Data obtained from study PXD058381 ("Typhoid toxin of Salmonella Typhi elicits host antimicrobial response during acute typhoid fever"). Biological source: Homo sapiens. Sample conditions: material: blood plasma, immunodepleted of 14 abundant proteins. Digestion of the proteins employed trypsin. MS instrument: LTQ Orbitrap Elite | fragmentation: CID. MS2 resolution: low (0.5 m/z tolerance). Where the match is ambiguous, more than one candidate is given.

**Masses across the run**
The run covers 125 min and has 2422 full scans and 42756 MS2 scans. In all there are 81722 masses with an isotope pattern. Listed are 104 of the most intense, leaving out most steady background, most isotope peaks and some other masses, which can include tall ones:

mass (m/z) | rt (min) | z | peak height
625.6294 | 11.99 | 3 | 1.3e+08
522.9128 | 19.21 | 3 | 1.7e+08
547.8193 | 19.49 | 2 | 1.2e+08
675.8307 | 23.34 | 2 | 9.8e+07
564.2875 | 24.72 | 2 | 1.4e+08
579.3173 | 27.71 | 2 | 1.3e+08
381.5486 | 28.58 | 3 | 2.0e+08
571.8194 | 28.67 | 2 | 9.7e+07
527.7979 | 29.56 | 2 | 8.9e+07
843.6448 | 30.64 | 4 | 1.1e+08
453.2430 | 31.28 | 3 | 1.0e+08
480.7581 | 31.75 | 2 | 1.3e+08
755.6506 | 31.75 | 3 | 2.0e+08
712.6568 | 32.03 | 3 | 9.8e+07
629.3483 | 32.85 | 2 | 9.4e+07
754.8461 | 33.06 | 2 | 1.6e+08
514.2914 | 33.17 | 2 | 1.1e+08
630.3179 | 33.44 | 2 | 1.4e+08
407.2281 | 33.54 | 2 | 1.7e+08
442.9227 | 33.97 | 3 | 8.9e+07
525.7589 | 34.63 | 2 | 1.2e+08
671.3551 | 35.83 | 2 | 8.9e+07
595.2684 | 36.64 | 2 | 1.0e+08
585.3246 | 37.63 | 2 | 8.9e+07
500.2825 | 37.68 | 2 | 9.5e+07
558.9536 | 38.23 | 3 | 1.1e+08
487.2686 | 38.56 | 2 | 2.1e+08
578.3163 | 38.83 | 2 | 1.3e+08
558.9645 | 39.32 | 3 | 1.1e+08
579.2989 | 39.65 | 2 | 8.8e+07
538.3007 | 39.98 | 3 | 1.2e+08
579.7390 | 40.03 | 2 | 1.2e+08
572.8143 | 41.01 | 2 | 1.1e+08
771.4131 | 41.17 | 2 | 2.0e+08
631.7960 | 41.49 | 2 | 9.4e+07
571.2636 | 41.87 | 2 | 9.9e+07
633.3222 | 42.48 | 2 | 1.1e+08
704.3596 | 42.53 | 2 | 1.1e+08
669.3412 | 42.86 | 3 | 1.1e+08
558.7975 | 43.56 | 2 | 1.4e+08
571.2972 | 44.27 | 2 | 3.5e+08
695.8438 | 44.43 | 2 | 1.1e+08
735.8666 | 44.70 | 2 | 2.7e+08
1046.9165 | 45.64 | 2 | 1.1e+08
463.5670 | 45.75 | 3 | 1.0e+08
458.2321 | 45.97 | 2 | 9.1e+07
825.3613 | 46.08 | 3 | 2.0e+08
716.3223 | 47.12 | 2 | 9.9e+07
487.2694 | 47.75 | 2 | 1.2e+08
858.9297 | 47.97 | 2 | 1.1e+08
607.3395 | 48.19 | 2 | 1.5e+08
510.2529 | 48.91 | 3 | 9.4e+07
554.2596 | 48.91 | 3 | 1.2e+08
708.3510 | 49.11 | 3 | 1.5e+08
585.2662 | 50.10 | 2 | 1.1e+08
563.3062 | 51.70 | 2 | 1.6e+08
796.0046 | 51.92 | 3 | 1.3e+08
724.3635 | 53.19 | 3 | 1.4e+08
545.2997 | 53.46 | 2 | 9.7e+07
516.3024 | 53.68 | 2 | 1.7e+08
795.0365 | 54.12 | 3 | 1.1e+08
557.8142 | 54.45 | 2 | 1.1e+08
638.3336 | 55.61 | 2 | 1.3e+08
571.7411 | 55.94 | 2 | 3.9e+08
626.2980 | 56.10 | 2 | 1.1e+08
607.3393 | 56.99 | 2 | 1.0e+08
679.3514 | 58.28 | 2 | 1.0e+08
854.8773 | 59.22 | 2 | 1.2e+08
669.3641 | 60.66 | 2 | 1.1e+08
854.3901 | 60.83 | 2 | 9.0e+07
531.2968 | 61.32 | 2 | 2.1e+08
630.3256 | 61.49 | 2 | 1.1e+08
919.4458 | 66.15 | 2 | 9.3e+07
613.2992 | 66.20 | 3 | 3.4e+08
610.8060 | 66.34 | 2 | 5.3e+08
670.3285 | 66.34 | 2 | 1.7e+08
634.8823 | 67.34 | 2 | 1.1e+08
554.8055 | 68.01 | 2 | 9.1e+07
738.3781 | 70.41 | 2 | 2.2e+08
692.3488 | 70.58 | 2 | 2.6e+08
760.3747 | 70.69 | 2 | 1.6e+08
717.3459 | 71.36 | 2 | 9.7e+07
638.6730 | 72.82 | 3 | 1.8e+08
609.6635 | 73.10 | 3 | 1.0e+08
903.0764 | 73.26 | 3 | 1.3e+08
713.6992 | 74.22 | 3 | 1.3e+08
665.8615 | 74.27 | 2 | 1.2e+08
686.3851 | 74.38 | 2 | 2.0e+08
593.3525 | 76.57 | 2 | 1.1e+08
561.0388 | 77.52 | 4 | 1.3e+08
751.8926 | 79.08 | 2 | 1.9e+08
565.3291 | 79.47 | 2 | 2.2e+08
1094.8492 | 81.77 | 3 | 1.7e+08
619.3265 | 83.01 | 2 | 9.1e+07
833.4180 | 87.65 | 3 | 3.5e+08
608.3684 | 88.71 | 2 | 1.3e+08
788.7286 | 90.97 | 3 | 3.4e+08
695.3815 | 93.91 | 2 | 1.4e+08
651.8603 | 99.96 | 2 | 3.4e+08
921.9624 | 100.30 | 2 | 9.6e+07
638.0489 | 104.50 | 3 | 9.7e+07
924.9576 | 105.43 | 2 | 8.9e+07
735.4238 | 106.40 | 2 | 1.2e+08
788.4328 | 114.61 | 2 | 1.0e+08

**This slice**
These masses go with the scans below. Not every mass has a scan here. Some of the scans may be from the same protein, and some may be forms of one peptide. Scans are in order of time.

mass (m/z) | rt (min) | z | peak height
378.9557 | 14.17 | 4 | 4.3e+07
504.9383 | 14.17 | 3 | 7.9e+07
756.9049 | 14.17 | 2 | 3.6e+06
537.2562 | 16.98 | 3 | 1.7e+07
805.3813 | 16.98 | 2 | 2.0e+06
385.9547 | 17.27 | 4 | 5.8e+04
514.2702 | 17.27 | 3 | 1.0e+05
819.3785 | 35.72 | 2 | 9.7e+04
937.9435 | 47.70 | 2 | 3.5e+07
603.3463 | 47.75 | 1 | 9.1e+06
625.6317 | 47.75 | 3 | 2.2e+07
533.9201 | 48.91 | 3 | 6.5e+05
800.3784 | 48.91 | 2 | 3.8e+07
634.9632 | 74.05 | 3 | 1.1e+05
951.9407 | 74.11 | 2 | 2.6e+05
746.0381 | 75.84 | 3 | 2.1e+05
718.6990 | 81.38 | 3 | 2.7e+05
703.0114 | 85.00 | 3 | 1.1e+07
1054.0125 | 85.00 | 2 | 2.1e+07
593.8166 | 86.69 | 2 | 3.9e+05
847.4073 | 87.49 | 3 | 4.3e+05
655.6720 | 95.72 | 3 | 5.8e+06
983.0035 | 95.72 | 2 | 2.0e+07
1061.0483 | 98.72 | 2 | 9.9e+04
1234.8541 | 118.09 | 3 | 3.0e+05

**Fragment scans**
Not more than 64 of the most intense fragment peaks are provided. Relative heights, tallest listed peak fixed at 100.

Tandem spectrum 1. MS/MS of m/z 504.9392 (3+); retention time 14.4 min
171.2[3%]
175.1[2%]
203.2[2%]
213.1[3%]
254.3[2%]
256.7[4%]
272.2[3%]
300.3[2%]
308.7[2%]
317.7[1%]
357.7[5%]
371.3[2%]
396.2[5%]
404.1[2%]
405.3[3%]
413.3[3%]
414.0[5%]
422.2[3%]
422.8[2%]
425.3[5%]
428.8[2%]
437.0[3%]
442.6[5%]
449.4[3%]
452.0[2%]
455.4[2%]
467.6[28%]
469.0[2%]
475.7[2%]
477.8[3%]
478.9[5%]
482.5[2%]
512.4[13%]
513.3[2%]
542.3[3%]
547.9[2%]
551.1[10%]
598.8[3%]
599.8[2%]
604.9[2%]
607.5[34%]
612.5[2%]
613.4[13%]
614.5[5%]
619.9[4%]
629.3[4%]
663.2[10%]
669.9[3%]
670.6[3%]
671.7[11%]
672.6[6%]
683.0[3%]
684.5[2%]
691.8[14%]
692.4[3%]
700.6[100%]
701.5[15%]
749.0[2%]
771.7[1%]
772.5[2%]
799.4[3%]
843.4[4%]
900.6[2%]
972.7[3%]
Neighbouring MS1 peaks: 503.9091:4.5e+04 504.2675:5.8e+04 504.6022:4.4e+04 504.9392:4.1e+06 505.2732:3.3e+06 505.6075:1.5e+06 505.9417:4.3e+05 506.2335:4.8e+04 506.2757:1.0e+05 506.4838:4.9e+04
Annotated peaks: y1 (175.1), y3 (425.3), y4 (512.4), y5 (613.4), y6^2 (357.7), y7 (843.4), y7^2 (422.2), y8 (972.7), y9^2 (551.1), y10^2 (607.5), y11^2 (671.7), y12^2 (700.6), y12^3 (467.6), b2 (171.2), b3 (300.3), b4 (413.3), b7 (799.4), b8 (900.6), b12^2 (669.9), y11-H2O^2 (663.2), a3 (272.2), y12-NH3^2 or y12-H2O^2 (691.8), y4 isotope (513.3), y5 isotope (614.5)
Best hit: IGEIKEETTSHLR
Confidence: confident
Source protein: a variant or close relative of Kininogen-1 (KNG1, P01042)

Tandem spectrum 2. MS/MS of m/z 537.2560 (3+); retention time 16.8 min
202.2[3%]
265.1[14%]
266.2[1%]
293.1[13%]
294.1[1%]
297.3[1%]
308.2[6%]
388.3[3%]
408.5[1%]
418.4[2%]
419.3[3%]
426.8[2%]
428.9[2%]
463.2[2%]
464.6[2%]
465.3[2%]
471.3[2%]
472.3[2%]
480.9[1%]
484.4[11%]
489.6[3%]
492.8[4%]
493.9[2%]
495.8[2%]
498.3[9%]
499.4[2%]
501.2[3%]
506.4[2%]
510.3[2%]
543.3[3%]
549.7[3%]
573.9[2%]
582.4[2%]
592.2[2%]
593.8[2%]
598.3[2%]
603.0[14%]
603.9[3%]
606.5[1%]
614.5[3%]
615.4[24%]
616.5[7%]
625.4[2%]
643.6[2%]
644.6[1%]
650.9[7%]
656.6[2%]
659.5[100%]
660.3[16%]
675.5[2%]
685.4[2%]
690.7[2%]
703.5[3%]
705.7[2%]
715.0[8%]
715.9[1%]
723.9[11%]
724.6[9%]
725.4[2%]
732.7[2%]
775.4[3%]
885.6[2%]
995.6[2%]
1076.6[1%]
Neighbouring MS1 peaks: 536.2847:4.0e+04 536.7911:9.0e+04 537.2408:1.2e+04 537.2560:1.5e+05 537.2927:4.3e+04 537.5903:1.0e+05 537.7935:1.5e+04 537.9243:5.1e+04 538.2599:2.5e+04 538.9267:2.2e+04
Annotated peaks: y4 (419.3), y6 (615.4), y6^2 (308.2), y7 (775.4), y11^2 (603.0), y12^2 (659.5), b2 (293.1), b8^2 (498.3), y5-NH3 (501.2), y6-NH3 (598.3), y13-H2O^2 (715.0), a2 (265.1), y6 isotope (616.5)
Best hit: YEIKEGDC(+57.02)PVQSGK
Confidence: confident
Source protein: Kininogen-1 (KNG1, P01042)

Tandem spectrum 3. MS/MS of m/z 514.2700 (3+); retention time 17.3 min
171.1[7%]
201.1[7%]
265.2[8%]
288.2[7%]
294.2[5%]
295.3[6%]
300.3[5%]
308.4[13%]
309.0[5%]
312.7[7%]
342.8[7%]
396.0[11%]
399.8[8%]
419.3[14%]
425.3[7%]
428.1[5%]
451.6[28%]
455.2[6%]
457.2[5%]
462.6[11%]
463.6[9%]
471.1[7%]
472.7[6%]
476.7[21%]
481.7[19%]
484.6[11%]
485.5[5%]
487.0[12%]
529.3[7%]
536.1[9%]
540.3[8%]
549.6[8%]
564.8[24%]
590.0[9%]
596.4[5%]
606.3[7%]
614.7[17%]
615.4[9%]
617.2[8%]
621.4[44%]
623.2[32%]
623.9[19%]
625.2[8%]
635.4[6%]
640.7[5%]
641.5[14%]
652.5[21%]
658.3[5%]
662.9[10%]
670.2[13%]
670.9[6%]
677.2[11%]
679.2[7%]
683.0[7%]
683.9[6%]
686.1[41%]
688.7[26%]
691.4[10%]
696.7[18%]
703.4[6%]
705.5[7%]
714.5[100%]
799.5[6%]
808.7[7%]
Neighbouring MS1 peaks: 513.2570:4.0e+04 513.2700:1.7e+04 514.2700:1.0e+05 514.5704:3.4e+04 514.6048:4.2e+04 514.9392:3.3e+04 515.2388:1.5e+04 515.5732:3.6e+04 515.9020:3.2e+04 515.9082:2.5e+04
Against scan 1, the neutral mass is about 27.99 Da heavier. Shared peaks include that scan's b2, b3, b7 and y3. Moved by the same mass, divided by the ion's charge: that scan's y4 to 540.3, y5 to 641.5, y9^2 to 564.8, y10^2 to 621.4, y11^2 to 686.1.
Annotated peaks: y2 (288.2), y3 (425.3), y4 (540.3), y5 (641.5), y9^2 (564.8), y10^2 (621.4), y11^2 (686.1), y12^2 (714.5), y12^3 (476.7), b2 (171.1), b3 (300.3), b7 (799.5), y5-H2O (623.2)
Best hit: IGEIKEETTS(+27.99)HLR
Confidence: fairly confident
Source protein: a variant or close relative of Kininogen-1 (KNG1, P01042)

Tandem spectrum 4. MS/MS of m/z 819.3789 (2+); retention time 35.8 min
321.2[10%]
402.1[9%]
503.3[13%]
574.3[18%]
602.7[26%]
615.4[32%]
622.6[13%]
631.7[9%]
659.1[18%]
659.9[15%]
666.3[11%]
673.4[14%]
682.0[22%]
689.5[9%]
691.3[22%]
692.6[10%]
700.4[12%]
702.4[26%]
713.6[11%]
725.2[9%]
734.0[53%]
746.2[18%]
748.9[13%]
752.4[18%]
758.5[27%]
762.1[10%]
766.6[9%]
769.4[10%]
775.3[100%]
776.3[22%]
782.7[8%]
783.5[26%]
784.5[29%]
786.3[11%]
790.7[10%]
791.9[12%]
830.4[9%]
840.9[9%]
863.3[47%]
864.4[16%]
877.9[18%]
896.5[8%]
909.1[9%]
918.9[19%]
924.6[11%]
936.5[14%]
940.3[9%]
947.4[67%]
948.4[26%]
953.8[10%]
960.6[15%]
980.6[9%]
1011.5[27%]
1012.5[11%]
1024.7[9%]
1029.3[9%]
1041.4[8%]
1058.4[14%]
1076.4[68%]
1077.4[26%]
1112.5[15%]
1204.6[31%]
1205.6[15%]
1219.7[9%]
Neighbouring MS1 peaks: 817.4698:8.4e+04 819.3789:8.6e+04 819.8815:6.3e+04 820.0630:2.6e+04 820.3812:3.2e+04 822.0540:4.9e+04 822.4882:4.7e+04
Compared with scan 2, this peptide measures about 28.00 Da heavier. The peaks in common include that scan's y6, y7 and y11^2. Shifted by that mass: that scan's b2 to 321.2.
Annotated peaks: y6 (615.4), y7 (775.3), y9 (947.4), y10 (1076.4), y11 (1204.6), y11^2 (602.7), b2 (321.2), b5 (691.3), b7 (863.3), y10-H2O (1058.4), y7 isotope (776.3), b7 isotope (864.4), y9 isotope (948.4), y10 isotope (1077.4), y11 isotope (1205.6)
Best hit: (+27.99)-YEIKEGDC(+57.02)PVQSGK
Confidence: leaning
Source protein: Kininogen-1 (KNG1, P01042), if the peptide is right

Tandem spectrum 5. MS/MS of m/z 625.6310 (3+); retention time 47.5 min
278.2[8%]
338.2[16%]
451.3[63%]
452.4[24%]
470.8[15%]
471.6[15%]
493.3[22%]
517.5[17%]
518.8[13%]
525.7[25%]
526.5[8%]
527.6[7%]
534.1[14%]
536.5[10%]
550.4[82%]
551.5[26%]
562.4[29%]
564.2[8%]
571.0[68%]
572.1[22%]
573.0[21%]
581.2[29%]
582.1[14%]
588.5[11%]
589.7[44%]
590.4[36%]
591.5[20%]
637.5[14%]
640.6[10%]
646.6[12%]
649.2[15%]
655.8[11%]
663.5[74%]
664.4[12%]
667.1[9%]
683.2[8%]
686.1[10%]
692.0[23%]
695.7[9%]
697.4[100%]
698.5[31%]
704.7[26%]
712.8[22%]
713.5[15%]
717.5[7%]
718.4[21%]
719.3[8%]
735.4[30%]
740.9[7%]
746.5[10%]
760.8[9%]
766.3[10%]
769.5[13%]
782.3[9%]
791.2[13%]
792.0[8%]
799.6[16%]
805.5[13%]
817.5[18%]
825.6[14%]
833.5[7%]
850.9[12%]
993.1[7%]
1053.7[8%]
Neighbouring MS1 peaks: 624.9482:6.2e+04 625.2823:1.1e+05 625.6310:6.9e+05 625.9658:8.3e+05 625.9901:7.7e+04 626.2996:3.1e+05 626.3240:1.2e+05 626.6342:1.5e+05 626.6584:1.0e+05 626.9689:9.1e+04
Annotated peaks: y2 (338.2), y3 (451.3), y4 (550.4), y5 (697.4), y6 (825.6), y8 (1053.7), y9^2 (571.0), y11^2 (692.0), y13^2 (799.6), b2 (278.2), b4 (493.3), b6 (735.4), b9^2 (525.7), b10^2 (589.7), b11^2 (663.5), b12^2 (712.8), b13^2 (769.5), b14^2 (850.9), y3 isotope (452.4), y4 isotope (551.5), y5 isotope (698.5)
Best hit: YNSQNQSNNQFVLYR
Confidence: confident
Source protein: Kininogen-1 (KNG1, P01042)

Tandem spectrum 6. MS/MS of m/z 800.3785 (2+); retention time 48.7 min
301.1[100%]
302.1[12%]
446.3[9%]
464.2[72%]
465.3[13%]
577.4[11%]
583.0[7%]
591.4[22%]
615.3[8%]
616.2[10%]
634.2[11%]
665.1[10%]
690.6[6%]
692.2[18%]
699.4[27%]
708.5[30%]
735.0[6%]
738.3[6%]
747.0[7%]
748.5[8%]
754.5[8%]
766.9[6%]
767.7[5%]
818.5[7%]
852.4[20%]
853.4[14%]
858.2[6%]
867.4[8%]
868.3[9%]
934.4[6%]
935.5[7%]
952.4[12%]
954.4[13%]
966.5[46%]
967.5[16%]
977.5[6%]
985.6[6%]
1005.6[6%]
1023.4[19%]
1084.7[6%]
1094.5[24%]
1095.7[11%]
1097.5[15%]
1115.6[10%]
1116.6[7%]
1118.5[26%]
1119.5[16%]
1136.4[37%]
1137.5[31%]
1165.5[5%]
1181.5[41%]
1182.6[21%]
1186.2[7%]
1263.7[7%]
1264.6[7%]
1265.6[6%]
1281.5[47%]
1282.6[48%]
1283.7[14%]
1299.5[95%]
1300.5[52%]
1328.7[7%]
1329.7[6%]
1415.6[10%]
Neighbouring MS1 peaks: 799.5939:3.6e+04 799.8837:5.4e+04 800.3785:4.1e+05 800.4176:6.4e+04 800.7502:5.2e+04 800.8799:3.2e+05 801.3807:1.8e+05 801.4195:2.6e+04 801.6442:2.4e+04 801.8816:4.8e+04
Annotated peaks: y3 (301.1), y4 (464.2), y5 (577.4), y6 (692.2), y7 (852.4), y8 (966.5), y9 (1094.5), y10 (1181.5), y10^2 (591.4), y11 (1328.7), y11^2 (665.1), y12 (1415.6), y12^2 (708.5), b6 (634.2), b9 (1023.4), b10 (1136.4), b11 (1299.5), y4-H2O (446.3), y12-H2O^2 (699.4), b6-H2O (616.2), b10-H2O (1118.5), b11-H2O (1281.5), y4 isotope (465.3), y7 isotope (853.4), y8 isotope (967.5), y9 isotope (1095.7), b10-H2O isotope (1119.5), b10 isotope (1137.5), y10 isotope (1182.6), b11 isotope (1300.5), y11 isotope (1329.7)
Best hit: IASFSQNC(+57.02)DIYPGK
Confidence: confident
Source protein: Kininogen-1 (KNG1, P01042)

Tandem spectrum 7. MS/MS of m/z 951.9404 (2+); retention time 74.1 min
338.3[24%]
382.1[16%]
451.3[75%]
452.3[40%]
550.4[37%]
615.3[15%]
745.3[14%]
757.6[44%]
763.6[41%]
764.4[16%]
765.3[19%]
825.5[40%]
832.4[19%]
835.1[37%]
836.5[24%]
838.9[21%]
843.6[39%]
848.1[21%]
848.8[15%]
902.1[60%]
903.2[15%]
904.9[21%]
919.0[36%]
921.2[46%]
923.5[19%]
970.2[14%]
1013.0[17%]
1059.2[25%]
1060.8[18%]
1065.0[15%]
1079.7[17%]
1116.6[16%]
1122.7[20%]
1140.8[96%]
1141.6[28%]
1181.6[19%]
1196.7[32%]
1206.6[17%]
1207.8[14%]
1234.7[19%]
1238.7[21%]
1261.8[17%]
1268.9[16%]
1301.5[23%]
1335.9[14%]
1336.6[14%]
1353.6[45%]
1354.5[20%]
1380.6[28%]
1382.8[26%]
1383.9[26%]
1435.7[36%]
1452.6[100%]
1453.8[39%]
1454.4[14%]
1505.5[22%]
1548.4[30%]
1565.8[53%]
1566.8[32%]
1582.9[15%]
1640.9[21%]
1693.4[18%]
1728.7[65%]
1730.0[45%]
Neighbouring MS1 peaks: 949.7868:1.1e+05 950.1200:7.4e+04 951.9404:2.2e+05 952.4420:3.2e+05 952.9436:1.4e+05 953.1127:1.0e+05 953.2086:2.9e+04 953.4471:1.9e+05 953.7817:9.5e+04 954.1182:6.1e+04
Relative to scan 5, this peptide measures about 28.00 Da heavier. Recurring here: that scan's y2, y3, y4 and y6. Moved by the same mass: that scan's b6 to 763.6.
Annotated peaks: y2 (338.3), y3 (451.3), y4 (550.4), y6 (825.5), y9 (1140.8), y10 (1268.9), y11 (1382.8), b6 (763.6), b10 (1206.6), b11 (1353.6), b12 (1452.6), b13 (1565.8), b14 (1728.7), y9-H2O (1122.7), b6-H2O (745.3), b7-H2O (832.4), b11-NH3 (1336.6), b12-NH3 (1435.7), b6 isotope (764.4), y9 isotope (1141.6), b11 isotope (1354.5), y11 isotope (1383.9), b12 isotope (1453.8), b13 isotope (1566.8)
Best hit: (+27.99)-YNSQNQSNNQFVLYR
Confidence: fairly confident
Source protein: Kininogen-1 (KNG1, P01042)

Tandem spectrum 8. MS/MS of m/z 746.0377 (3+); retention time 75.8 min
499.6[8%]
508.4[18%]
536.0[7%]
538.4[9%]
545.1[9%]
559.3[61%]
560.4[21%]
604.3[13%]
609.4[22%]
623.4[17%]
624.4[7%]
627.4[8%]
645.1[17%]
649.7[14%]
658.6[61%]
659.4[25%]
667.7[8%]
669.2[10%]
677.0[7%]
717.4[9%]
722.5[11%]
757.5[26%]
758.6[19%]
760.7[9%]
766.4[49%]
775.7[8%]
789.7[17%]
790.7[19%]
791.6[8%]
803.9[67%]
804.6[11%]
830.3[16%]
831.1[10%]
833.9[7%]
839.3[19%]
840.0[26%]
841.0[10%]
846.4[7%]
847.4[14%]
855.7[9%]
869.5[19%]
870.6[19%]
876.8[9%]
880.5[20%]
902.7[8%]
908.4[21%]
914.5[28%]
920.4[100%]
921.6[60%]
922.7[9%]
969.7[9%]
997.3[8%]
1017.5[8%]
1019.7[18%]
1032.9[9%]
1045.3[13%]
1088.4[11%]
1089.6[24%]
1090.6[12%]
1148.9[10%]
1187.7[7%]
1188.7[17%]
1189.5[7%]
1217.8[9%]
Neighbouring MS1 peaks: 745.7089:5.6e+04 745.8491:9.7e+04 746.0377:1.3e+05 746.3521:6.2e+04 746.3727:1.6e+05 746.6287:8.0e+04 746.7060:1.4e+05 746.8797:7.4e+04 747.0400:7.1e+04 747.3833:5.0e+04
Annotated peaks: y4 (559.3), y5 (658.6), y6 (757.5), y7 (920.4), y8 (1019.7), y9 (1148.9), y16^2 (969.7), b6 (627.4), b9 (1017.5), b10 (1088.4), b10^2 (545.1), b11 (1217.8), b10-H2O^2 (536.0), b11^2 or b6-H2O (609.4), y4 isotope (560.4), y5 isotope (659.4), y7 isotope (921.6)
Best hit: KLGQSLDC(+57.02)N(+0.98)AEVYVVPWEK
Confidence: fairly confident
Also possible: KLGQ(+0.98)SLDC(+57.02)NAEVYVVPWEK (doubtful)
The peaks do not settle the modification site.
Source protein: Kininogen-1 (KNG1, P01042)

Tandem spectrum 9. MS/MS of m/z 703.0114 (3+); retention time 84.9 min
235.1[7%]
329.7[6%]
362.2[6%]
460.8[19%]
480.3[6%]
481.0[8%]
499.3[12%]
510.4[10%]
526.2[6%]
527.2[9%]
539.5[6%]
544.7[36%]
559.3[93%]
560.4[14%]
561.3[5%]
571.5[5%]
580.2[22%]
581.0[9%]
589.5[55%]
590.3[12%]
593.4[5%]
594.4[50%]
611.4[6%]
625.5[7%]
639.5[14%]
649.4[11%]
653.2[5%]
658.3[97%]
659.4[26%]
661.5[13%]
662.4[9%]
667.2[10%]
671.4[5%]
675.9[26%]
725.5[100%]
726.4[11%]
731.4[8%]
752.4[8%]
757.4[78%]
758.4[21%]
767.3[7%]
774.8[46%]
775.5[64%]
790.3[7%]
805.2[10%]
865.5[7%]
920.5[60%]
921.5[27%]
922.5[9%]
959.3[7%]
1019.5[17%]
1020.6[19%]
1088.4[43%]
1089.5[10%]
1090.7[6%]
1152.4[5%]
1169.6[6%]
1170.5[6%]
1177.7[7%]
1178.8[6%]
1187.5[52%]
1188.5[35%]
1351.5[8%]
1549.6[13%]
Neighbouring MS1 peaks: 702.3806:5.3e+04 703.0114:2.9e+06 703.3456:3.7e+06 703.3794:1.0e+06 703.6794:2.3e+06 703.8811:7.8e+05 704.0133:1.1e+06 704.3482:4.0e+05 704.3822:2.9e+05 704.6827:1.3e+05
Against scan 8, the neutral mass is about 129.08 Da lighter. Shared peaks include scan 8's y4, y5, y6, y7 and y8. Shifted by that mass, divided by the ion's charge: scan 8's b10 to 959.3 (b9 here), b10^2 to 480.3 (b9^2 here), b11 to 1088.4 (b10 here).
Annotated peaks: y4 (559.3), y5 (658.3), y5^2 (329.7), y6 (757.4), y7 (920.5), y7^2 (460.8), y8 (1019.5), y8^2 (510.4), y13^2 (805.2), b5 (499.3), b9 (959.3), b9^2 (480.3), b10 (1088.4), b10^2 (544.7), b11 (1187.5), b11^2 (594.4), b12^2 (675.9), b13^2 (725.5), b14^2 (774.8), b11-H2O (1169.6), y11^2 or b12-H2O^2 (667.2), y4 isotope (560.4), y5 isotope (659.4), y6 isotope (758.4), y7 isotope (921.5), b10 isotope (1089.5), b11 isotope (1188.5)
Best hit: LGQSLDC(+57.02)NAEVYVVPWEK
Confidence: fairly confident
Source protein: Kininogen-1 (KNG1, P01042)

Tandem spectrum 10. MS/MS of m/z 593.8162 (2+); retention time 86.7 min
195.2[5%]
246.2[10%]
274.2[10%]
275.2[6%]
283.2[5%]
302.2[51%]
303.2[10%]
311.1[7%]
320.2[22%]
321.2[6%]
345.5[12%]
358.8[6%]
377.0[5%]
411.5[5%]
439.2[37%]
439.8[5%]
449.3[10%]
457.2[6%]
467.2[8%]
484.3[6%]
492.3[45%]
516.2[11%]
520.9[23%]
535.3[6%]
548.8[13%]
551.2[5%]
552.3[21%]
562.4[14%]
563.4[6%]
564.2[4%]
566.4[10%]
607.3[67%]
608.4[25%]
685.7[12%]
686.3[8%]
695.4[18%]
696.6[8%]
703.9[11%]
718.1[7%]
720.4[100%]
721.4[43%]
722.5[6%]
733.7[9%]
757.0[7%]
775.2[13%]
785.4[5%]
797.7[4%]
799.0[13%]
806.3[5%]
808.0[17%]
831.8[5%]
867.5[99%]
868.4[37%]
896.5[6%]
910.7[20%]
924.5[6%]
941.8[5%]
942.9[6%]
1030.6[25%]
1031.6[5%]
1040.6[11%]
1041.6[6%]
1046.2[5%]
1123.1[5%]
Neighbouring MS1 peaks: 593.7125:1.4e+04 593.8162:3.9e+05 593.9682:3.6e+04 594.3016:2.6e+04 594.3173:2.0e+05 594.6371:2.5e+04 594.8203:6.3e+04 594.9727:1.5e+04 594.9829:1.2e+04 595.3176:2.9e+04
Annotated peaks: y2 (246.2), y4 (492.3), y5 (607.3), y6 (720.4), y7 (867.5), y8 (1030.6), b2 (320.2), b3 (467.2), b5 (695.4), b2-H2O (302.2), b3-H2O (449.3), b4-H2O (562.4), b7-NH3 (924.5), a3 (439.2), a4 (552.3), y5 isotope (608.4), b5 isotope (696.6), y6 isotope (721.4), y7 isotope (868.4), y8 isotope (1031.6)
Best hit: (+27.99)-KYFIDFVAR
Confidence: fairly confident
Also possible: K(+27.99)YFIDFVAR (doubtful)
The peaks do not settle the modification site.
Source protein: Kininogen-1 (KNG1, P01042)

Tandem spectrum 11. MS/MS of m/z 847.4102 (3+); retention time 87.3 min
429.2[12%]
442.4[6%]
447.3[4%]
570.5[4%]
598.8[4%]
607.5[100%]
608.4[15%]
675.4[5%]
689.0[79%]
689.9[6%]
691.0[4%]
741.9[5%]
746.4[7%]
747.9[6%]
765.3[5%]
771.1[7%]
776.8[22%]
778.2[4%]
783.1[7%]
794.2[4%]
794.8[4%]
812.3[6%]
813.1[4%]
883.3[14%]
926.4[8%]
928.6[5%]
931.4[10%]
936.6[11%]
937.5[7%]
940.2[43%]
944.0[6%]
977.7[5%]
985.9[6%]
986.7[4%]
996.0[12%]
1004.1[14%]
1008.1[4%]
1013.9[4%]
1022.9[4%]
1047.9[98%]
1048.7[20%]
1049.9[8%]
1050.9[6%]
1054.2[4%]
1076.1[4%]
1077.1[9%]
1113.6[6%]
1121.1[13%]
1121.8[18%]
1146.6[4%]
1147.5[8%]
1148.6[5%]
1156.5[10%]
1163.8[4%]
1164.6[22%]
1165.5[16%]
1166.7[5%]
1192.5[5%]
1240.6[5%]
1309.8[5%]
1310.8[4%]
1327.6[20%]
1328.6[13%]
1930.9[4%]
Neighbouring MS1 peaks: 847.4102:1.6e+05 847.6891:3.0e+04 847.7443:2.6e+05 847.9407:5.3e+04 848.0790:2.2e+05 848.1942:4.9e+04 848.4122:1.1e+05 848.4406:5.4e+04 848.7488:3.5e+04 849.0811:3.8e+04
Annotated peaks: y4 (442.4), y5 (570.5), y11^2 (607.5), y12^2 (689.0), y15^2 (883.3), y16^2 (940.2), y17^2 (1004.1), y18^2 (1047.9), y19^2 (1121.1), y19^3 (747.9), y20^3 (776.8), b4 (447.3), b11 (1327.6), y20-NH3^2 (1156.5), b4-H2O (429.2), b10-H2O (1146.6), b8 or b16^2 (936.6), b10 or y20^2 (1164.6), b11 isotope (1328.6)
Best hit: (+27.99)-IASFSQNC(+57.02)DIYPGKDFVQPPTK
Confidence: fairly confident
Source protein: Kininogen-1 (KNG1, P01042)

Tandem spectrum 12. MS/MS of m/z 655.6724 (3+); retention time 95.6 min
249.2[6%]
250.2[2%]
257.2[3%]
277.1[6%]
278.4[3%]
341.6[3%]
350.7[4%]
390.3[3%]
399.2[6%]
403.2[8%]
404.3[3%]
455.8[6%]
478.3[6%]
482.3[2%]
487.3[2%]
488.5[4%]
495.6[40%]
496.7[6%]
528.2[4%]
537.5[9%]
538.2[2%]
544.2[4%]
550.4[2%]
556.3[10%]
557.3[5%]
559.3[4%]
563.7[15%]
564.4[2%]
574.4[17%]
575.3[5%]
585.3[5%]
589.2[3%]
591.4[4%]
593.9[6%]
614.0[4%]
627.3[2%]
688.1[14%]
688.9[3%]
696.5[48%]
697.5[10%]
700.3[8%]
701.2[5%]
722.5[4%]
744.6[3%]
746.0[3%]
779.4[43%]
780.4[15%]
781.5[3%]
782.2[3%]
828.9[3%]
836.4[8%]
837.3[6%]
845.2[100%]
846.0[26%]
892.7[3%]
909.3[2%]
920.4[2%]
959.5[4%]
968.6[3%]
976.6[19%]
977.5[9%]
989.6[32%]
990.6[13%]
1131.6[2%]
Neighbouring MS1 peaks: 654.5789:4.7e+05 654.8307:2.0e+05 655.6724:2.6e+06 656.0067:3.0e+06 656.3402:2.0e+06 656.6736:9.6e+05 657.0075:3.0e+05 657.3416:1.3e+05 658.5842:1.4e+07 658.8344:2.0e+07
Annotated peaks: y4 (478.3), y5 (591.4), y6 (722.5), y7 (779.4), y9 (989.6), y9^2 (495.6), y10^2 (559.3), y12^2 (696.5), y13^2 (746.0), y15^2 (845.2), b2 (277.1), b5 (574.4), b8 (976.6), b9^2 (537.5), b10^2 (593.9), b12^2 (688.1), b5-H2O (556.3), a2 (249.2), b5-H2O isotope (557.3), b5 isotope (575.3), y7 isotope (780.4), b8 isotope (977.5), y9 isotope (990.6)
Best hit: IYPTVNC(+57.02)QPLGMISLMK
Confidence: confident
Source protein: Kininogen-1 (KNG1, P01042)

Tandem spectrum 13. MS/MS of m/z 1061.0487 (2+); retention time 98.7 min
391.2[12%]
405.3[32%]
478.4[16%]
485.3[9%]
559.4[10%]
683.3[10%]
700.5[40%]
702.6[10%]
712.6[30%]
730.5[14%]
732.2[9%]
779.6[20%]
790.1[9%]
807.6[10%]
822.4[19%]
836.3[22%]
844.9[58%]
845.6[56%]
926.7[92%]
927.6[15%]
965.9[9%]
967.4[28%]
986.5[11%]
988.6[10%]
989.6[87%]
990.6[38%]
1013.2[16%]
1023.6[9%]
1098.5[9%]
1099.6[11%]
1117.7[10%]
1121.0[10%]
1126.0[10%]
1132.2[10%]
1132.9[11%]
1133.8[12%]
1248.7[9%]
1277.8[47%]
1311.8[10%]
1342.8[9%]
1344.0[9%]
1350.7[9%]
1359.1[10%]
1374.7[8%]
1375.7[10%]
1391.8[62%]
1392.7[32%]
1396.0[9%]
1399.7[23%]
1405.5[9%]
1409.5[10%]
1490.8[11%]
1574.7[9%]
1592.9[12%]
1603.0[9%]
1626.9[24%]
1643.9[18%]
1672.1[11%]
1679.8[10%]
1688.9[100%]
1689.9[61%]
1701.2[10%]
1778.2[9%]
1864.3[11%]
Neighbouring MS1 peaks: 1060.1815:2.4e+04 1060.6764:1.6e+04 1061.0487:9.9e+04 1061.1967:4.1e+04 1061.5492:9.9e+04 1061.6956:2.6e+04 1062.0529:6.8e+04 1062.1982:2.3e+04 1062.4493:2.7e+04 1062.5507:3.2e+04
Against scan 12, this peptide measures about 156.09 Da heavier. Shared peaks include scan 12's y4, y7, y9, y10^2 and y15^2. Shifted by that mass: that scan's b5 to 730.5 (b6 here).
Annotated peaks: y3 (391.2), y4 (478.4), y7 (779.6), y9 (989.6), y10 (1117.7), y10^2 (559.4), y11 (1277.8), y12 (1391.8), y13 (1490.8), y15 (1688.9), y15^2 (844.9), y16^2 (926.7), b6 (730.5), b11 (1342.8), b12 (1399.7), b12^2 (700.5), b14 (1643.9), b6-H2O (712.6), b8-H2O (986.5), b14-NH3 (1626.9), a3 (405.3), a6 (702.6), y9 isotope (990.6), y12 isotope (1392.7), y15 isotope (1689.9)
Best hit: (+27.99)-KIYPTVNC(+57.02)QPLGMISLMK
Confidence: leaning
Also possible: K(+27.99)IYPTVNC(+57.02)QPLGMISLMK (doubtful)
The peaks do not settle the modification site.
Source protein: Kininogen-1 (KNG1, P01042)

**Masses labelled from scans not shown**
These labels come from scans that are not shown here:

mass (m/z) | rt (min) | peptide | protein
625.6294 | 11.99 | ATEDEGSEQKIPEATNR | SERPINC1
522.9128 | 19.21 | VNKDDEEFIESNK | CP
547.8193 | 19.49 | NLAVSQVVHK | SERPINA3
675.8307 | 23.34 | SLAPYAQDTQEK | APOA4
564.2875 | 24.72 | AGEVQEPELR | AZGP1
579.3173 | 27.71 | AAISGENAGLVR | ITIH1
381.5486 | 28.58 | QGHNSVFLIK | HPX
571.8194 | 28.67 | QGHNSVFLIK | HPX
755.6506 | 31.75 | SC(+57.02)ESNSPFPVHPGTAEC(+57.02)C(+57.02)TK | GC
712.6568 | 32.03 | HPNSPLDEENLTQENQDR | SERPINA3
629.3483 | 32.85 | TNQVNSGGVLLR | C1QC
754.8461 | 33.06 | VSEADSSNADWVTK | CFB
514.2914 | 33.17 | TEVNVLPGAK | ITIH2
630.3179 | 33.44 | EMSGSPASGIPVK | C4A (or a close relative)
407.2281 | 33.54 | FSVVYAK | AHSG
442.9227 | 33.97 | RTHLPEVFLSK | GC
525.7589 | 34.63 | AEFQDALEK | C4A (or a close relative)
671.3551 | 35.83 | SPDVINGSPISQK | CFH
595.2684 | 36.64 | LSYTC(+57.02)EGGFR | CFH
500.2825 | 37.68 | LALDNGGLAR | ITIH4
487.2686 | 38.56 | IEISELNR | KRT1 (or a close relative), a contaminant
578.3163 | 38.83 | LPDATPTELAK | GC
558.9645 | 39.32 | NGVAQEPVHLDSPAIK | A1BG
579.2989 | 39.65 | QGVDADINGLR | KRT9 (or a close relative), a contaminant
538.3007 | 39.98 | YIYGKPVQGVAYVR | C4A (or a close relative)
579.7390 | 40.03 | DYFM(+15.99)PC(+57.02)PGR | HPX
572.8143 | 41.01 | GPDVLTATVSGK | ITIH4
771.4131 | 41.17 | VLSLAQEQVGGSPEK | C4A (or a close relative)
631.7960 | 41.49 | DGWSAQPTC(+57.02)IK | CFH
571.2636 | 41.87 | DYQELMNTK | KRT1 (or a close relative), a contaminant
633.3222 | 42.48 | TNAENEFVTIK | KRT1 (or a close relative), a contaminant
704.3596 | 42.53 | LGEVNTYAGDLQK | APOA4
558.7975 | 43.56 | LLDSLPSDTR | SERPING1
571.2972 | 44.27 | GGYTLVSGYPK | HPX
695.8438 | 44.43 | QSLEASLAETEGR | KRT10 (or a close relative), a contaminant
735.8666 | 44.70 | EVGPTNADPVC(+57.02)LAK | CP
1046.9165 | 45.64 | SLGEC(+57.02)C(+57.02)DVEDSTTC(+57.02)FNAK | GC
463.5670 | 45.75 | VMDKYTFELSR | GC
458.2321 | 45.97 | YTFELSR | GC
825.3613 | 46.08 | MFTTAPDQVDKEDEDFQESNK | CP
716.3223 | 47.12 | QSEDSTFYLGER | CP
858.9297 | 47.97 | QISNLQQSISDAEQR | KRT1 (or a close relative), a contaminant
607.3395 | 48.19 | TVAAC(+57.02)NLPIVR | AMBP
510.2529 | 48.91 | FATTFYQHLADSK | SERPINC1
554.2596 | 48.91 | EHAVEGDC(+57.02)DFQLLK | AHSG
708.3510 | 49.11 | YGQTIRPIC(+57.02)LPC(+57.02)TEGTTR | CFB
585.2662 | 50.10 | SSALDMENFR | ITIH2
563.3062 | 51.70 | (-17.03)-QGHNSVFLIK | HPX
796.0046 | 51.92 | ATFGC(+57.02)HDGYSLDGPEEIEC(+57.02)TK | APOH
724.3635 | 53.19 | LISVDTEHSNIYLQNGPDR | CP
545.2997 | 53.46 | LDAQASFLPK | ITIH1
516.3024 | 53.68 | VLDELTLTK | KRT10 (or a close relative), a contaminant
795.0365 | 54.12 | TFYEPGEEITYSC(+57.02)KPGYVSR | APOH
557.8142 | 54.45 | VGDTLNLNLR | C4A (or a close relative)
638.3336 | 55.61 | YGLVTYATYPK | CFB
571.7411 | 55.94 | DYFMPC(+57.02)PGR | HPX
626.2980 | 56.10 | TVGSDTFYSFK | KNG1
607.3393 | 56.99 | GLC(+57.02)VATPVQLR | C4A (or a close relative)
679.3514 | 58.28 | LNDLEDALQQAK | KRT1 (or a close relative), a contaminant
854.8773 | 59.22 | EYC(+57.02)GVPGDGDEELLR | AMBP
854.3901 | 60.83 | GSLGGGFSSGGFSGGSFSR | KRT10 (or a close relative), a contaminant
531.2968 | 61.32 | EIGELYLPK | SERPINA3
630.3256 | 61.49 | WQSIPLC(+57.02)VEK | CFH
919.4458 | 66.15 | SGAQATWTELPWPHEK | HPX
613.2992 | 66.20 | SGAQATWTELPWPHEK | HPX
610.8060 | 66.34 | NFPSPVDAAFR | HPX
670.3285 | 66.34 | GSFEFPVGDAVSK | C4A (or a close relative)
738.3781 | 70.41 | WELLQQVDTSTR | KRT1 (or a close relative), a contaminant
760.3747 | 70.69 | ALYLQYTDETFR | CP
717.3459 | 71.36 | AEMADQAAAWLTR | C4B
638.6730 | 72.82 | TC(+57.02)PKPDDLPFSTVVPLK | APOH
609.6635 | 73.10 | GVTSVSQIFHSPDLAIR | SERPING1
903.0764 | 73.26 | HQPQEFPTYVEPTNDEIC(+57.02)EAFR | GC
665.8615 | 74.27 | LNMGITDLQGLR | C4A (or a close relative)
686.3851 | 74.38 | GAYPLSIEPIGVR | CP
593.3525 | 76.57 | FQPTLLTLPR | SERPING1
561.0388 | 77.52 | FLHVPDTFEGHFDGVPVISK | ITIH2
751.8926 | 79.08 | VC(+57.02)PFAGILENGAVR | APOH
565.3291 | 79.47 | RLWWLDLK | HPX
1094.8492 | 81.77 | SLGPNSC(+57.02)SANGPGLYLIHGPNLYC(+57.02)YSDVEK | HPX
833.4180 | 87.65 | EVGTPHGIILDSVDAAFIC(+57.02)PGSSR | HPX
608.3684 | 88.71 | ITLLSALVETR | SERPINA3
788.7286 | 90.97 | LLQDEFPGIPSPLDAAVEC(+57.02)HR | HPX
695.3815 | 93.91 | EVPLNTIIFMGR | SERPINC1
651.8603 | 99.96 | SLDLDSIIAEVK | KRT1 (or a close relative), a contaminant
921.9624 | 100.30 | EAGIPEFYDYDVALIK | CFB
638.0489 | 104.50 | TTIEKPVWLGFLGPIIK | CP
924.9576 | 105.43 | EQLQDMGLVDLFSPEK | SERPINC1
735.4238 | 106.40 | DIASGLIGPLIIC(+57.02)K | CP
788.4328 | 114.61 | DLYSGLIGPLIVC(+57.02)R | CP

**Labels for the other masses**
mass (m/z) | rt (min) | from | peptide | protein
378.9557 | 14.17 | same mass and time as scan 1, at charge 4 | IGEIKEETTSHLR | a variant or close relative of KNG1
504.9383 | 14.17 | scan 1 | IGEIKEETTSHLR | a variant or close relative of KNG1
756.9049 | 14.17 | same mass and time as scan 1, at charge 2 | IGEIKEETTSHLR | a variant or close relative of KNG1
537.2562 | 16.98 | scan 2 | YEIKEGDC(+57.02)PVQSGK | KNG1
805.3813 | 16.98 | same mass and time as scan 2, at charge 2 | YEIKEGDC(+57.02)PVQSGK | KNG1
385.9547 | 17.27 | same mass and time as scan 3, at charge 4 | IGEIKEETTS(+27.99)HLR | a variant or close relative of KNG1
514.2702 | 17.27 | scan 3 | IGEIKEETTS(+27.99)HLR | a variant or close relative of KNG1
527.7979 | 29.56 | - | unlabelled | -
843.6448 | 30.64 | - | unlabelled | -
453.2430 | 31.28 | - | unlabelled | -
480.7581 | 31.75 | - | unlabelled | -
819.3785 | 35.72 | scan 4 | (+27.99)-YEIKEGDC(+57.02)PVQSGK (uncertain) | KNG1, if the peptide is right
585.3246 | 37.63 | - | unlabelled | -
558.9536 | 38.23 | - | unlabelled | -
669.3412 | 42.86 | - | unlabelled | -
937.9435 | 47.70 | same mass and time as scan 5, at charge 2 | YNSQNQSNNQFVLYR | KNG1
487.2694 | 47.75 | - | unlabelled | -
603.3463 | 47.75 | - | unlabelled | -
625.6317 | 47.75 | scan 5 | YNSQNQSNNQFVLYR | KNG1
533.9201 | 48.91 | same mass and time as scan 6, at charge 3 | IASFSQNC(+57.02)DIYPGK | KNG1
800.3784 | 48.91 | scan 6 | IASFSQNC(+57.02)DIYPGK | KNG1
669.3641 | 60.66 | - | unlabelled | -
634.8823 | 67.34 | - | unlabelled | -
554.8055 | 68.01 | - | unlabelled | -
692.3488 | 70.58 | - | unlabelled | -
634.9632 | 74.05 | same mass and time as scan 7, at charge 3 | (+27.99)-YNSQNQSNNQFVLYR | KNG1
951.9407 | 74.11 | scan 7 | (+27.99)-YNSQNQSNNQFVLYR | KNG1
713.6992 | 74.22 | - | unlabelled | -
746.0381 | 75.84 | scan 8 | KLGQSLDC(+57.02)N(+0.98)AEVYVVPWEK (site uncertain) | KNG1
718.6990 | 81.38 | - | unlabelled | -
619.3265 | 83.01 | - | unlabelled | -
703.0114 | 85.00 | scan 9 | LGQSLDC(+57.02)NAEVYVVPWEK | KNG1
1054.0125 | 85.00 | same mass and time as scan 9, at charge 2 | LGQSLDC(+57.02)NAEVYVVPWEK | KNG1
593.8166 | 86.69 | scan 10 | (+27.99)-KYFIDFVAR (site uncertain) | KNG1
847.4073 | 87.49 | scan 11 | (+27.99)-IASFSQNC(+57.02)DIYPGKDFVQPPTK | KNG1
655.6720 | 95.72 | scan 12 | IYPTVNC(+57.02)QPLGMISLMK | KNG1
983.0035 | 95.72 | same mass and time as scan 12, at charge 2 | IYPTVNC(+57.02)QPLGMISLMK | KNG1
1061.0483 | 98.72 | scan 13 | (+27.99)-KIYPTVNC(+57.02)QPLGMISLMK (site uncertain) | KNG1
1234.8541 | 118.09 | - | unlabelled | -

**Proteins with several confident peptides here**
- Scans 1, 2, 3, 5, 6, 7, 8, 9, 10, 11, 12 and 13: 10 peptides of Kininogen-1 (KNG1, P01042) or of its close relatives. Scan 4 may belong here too.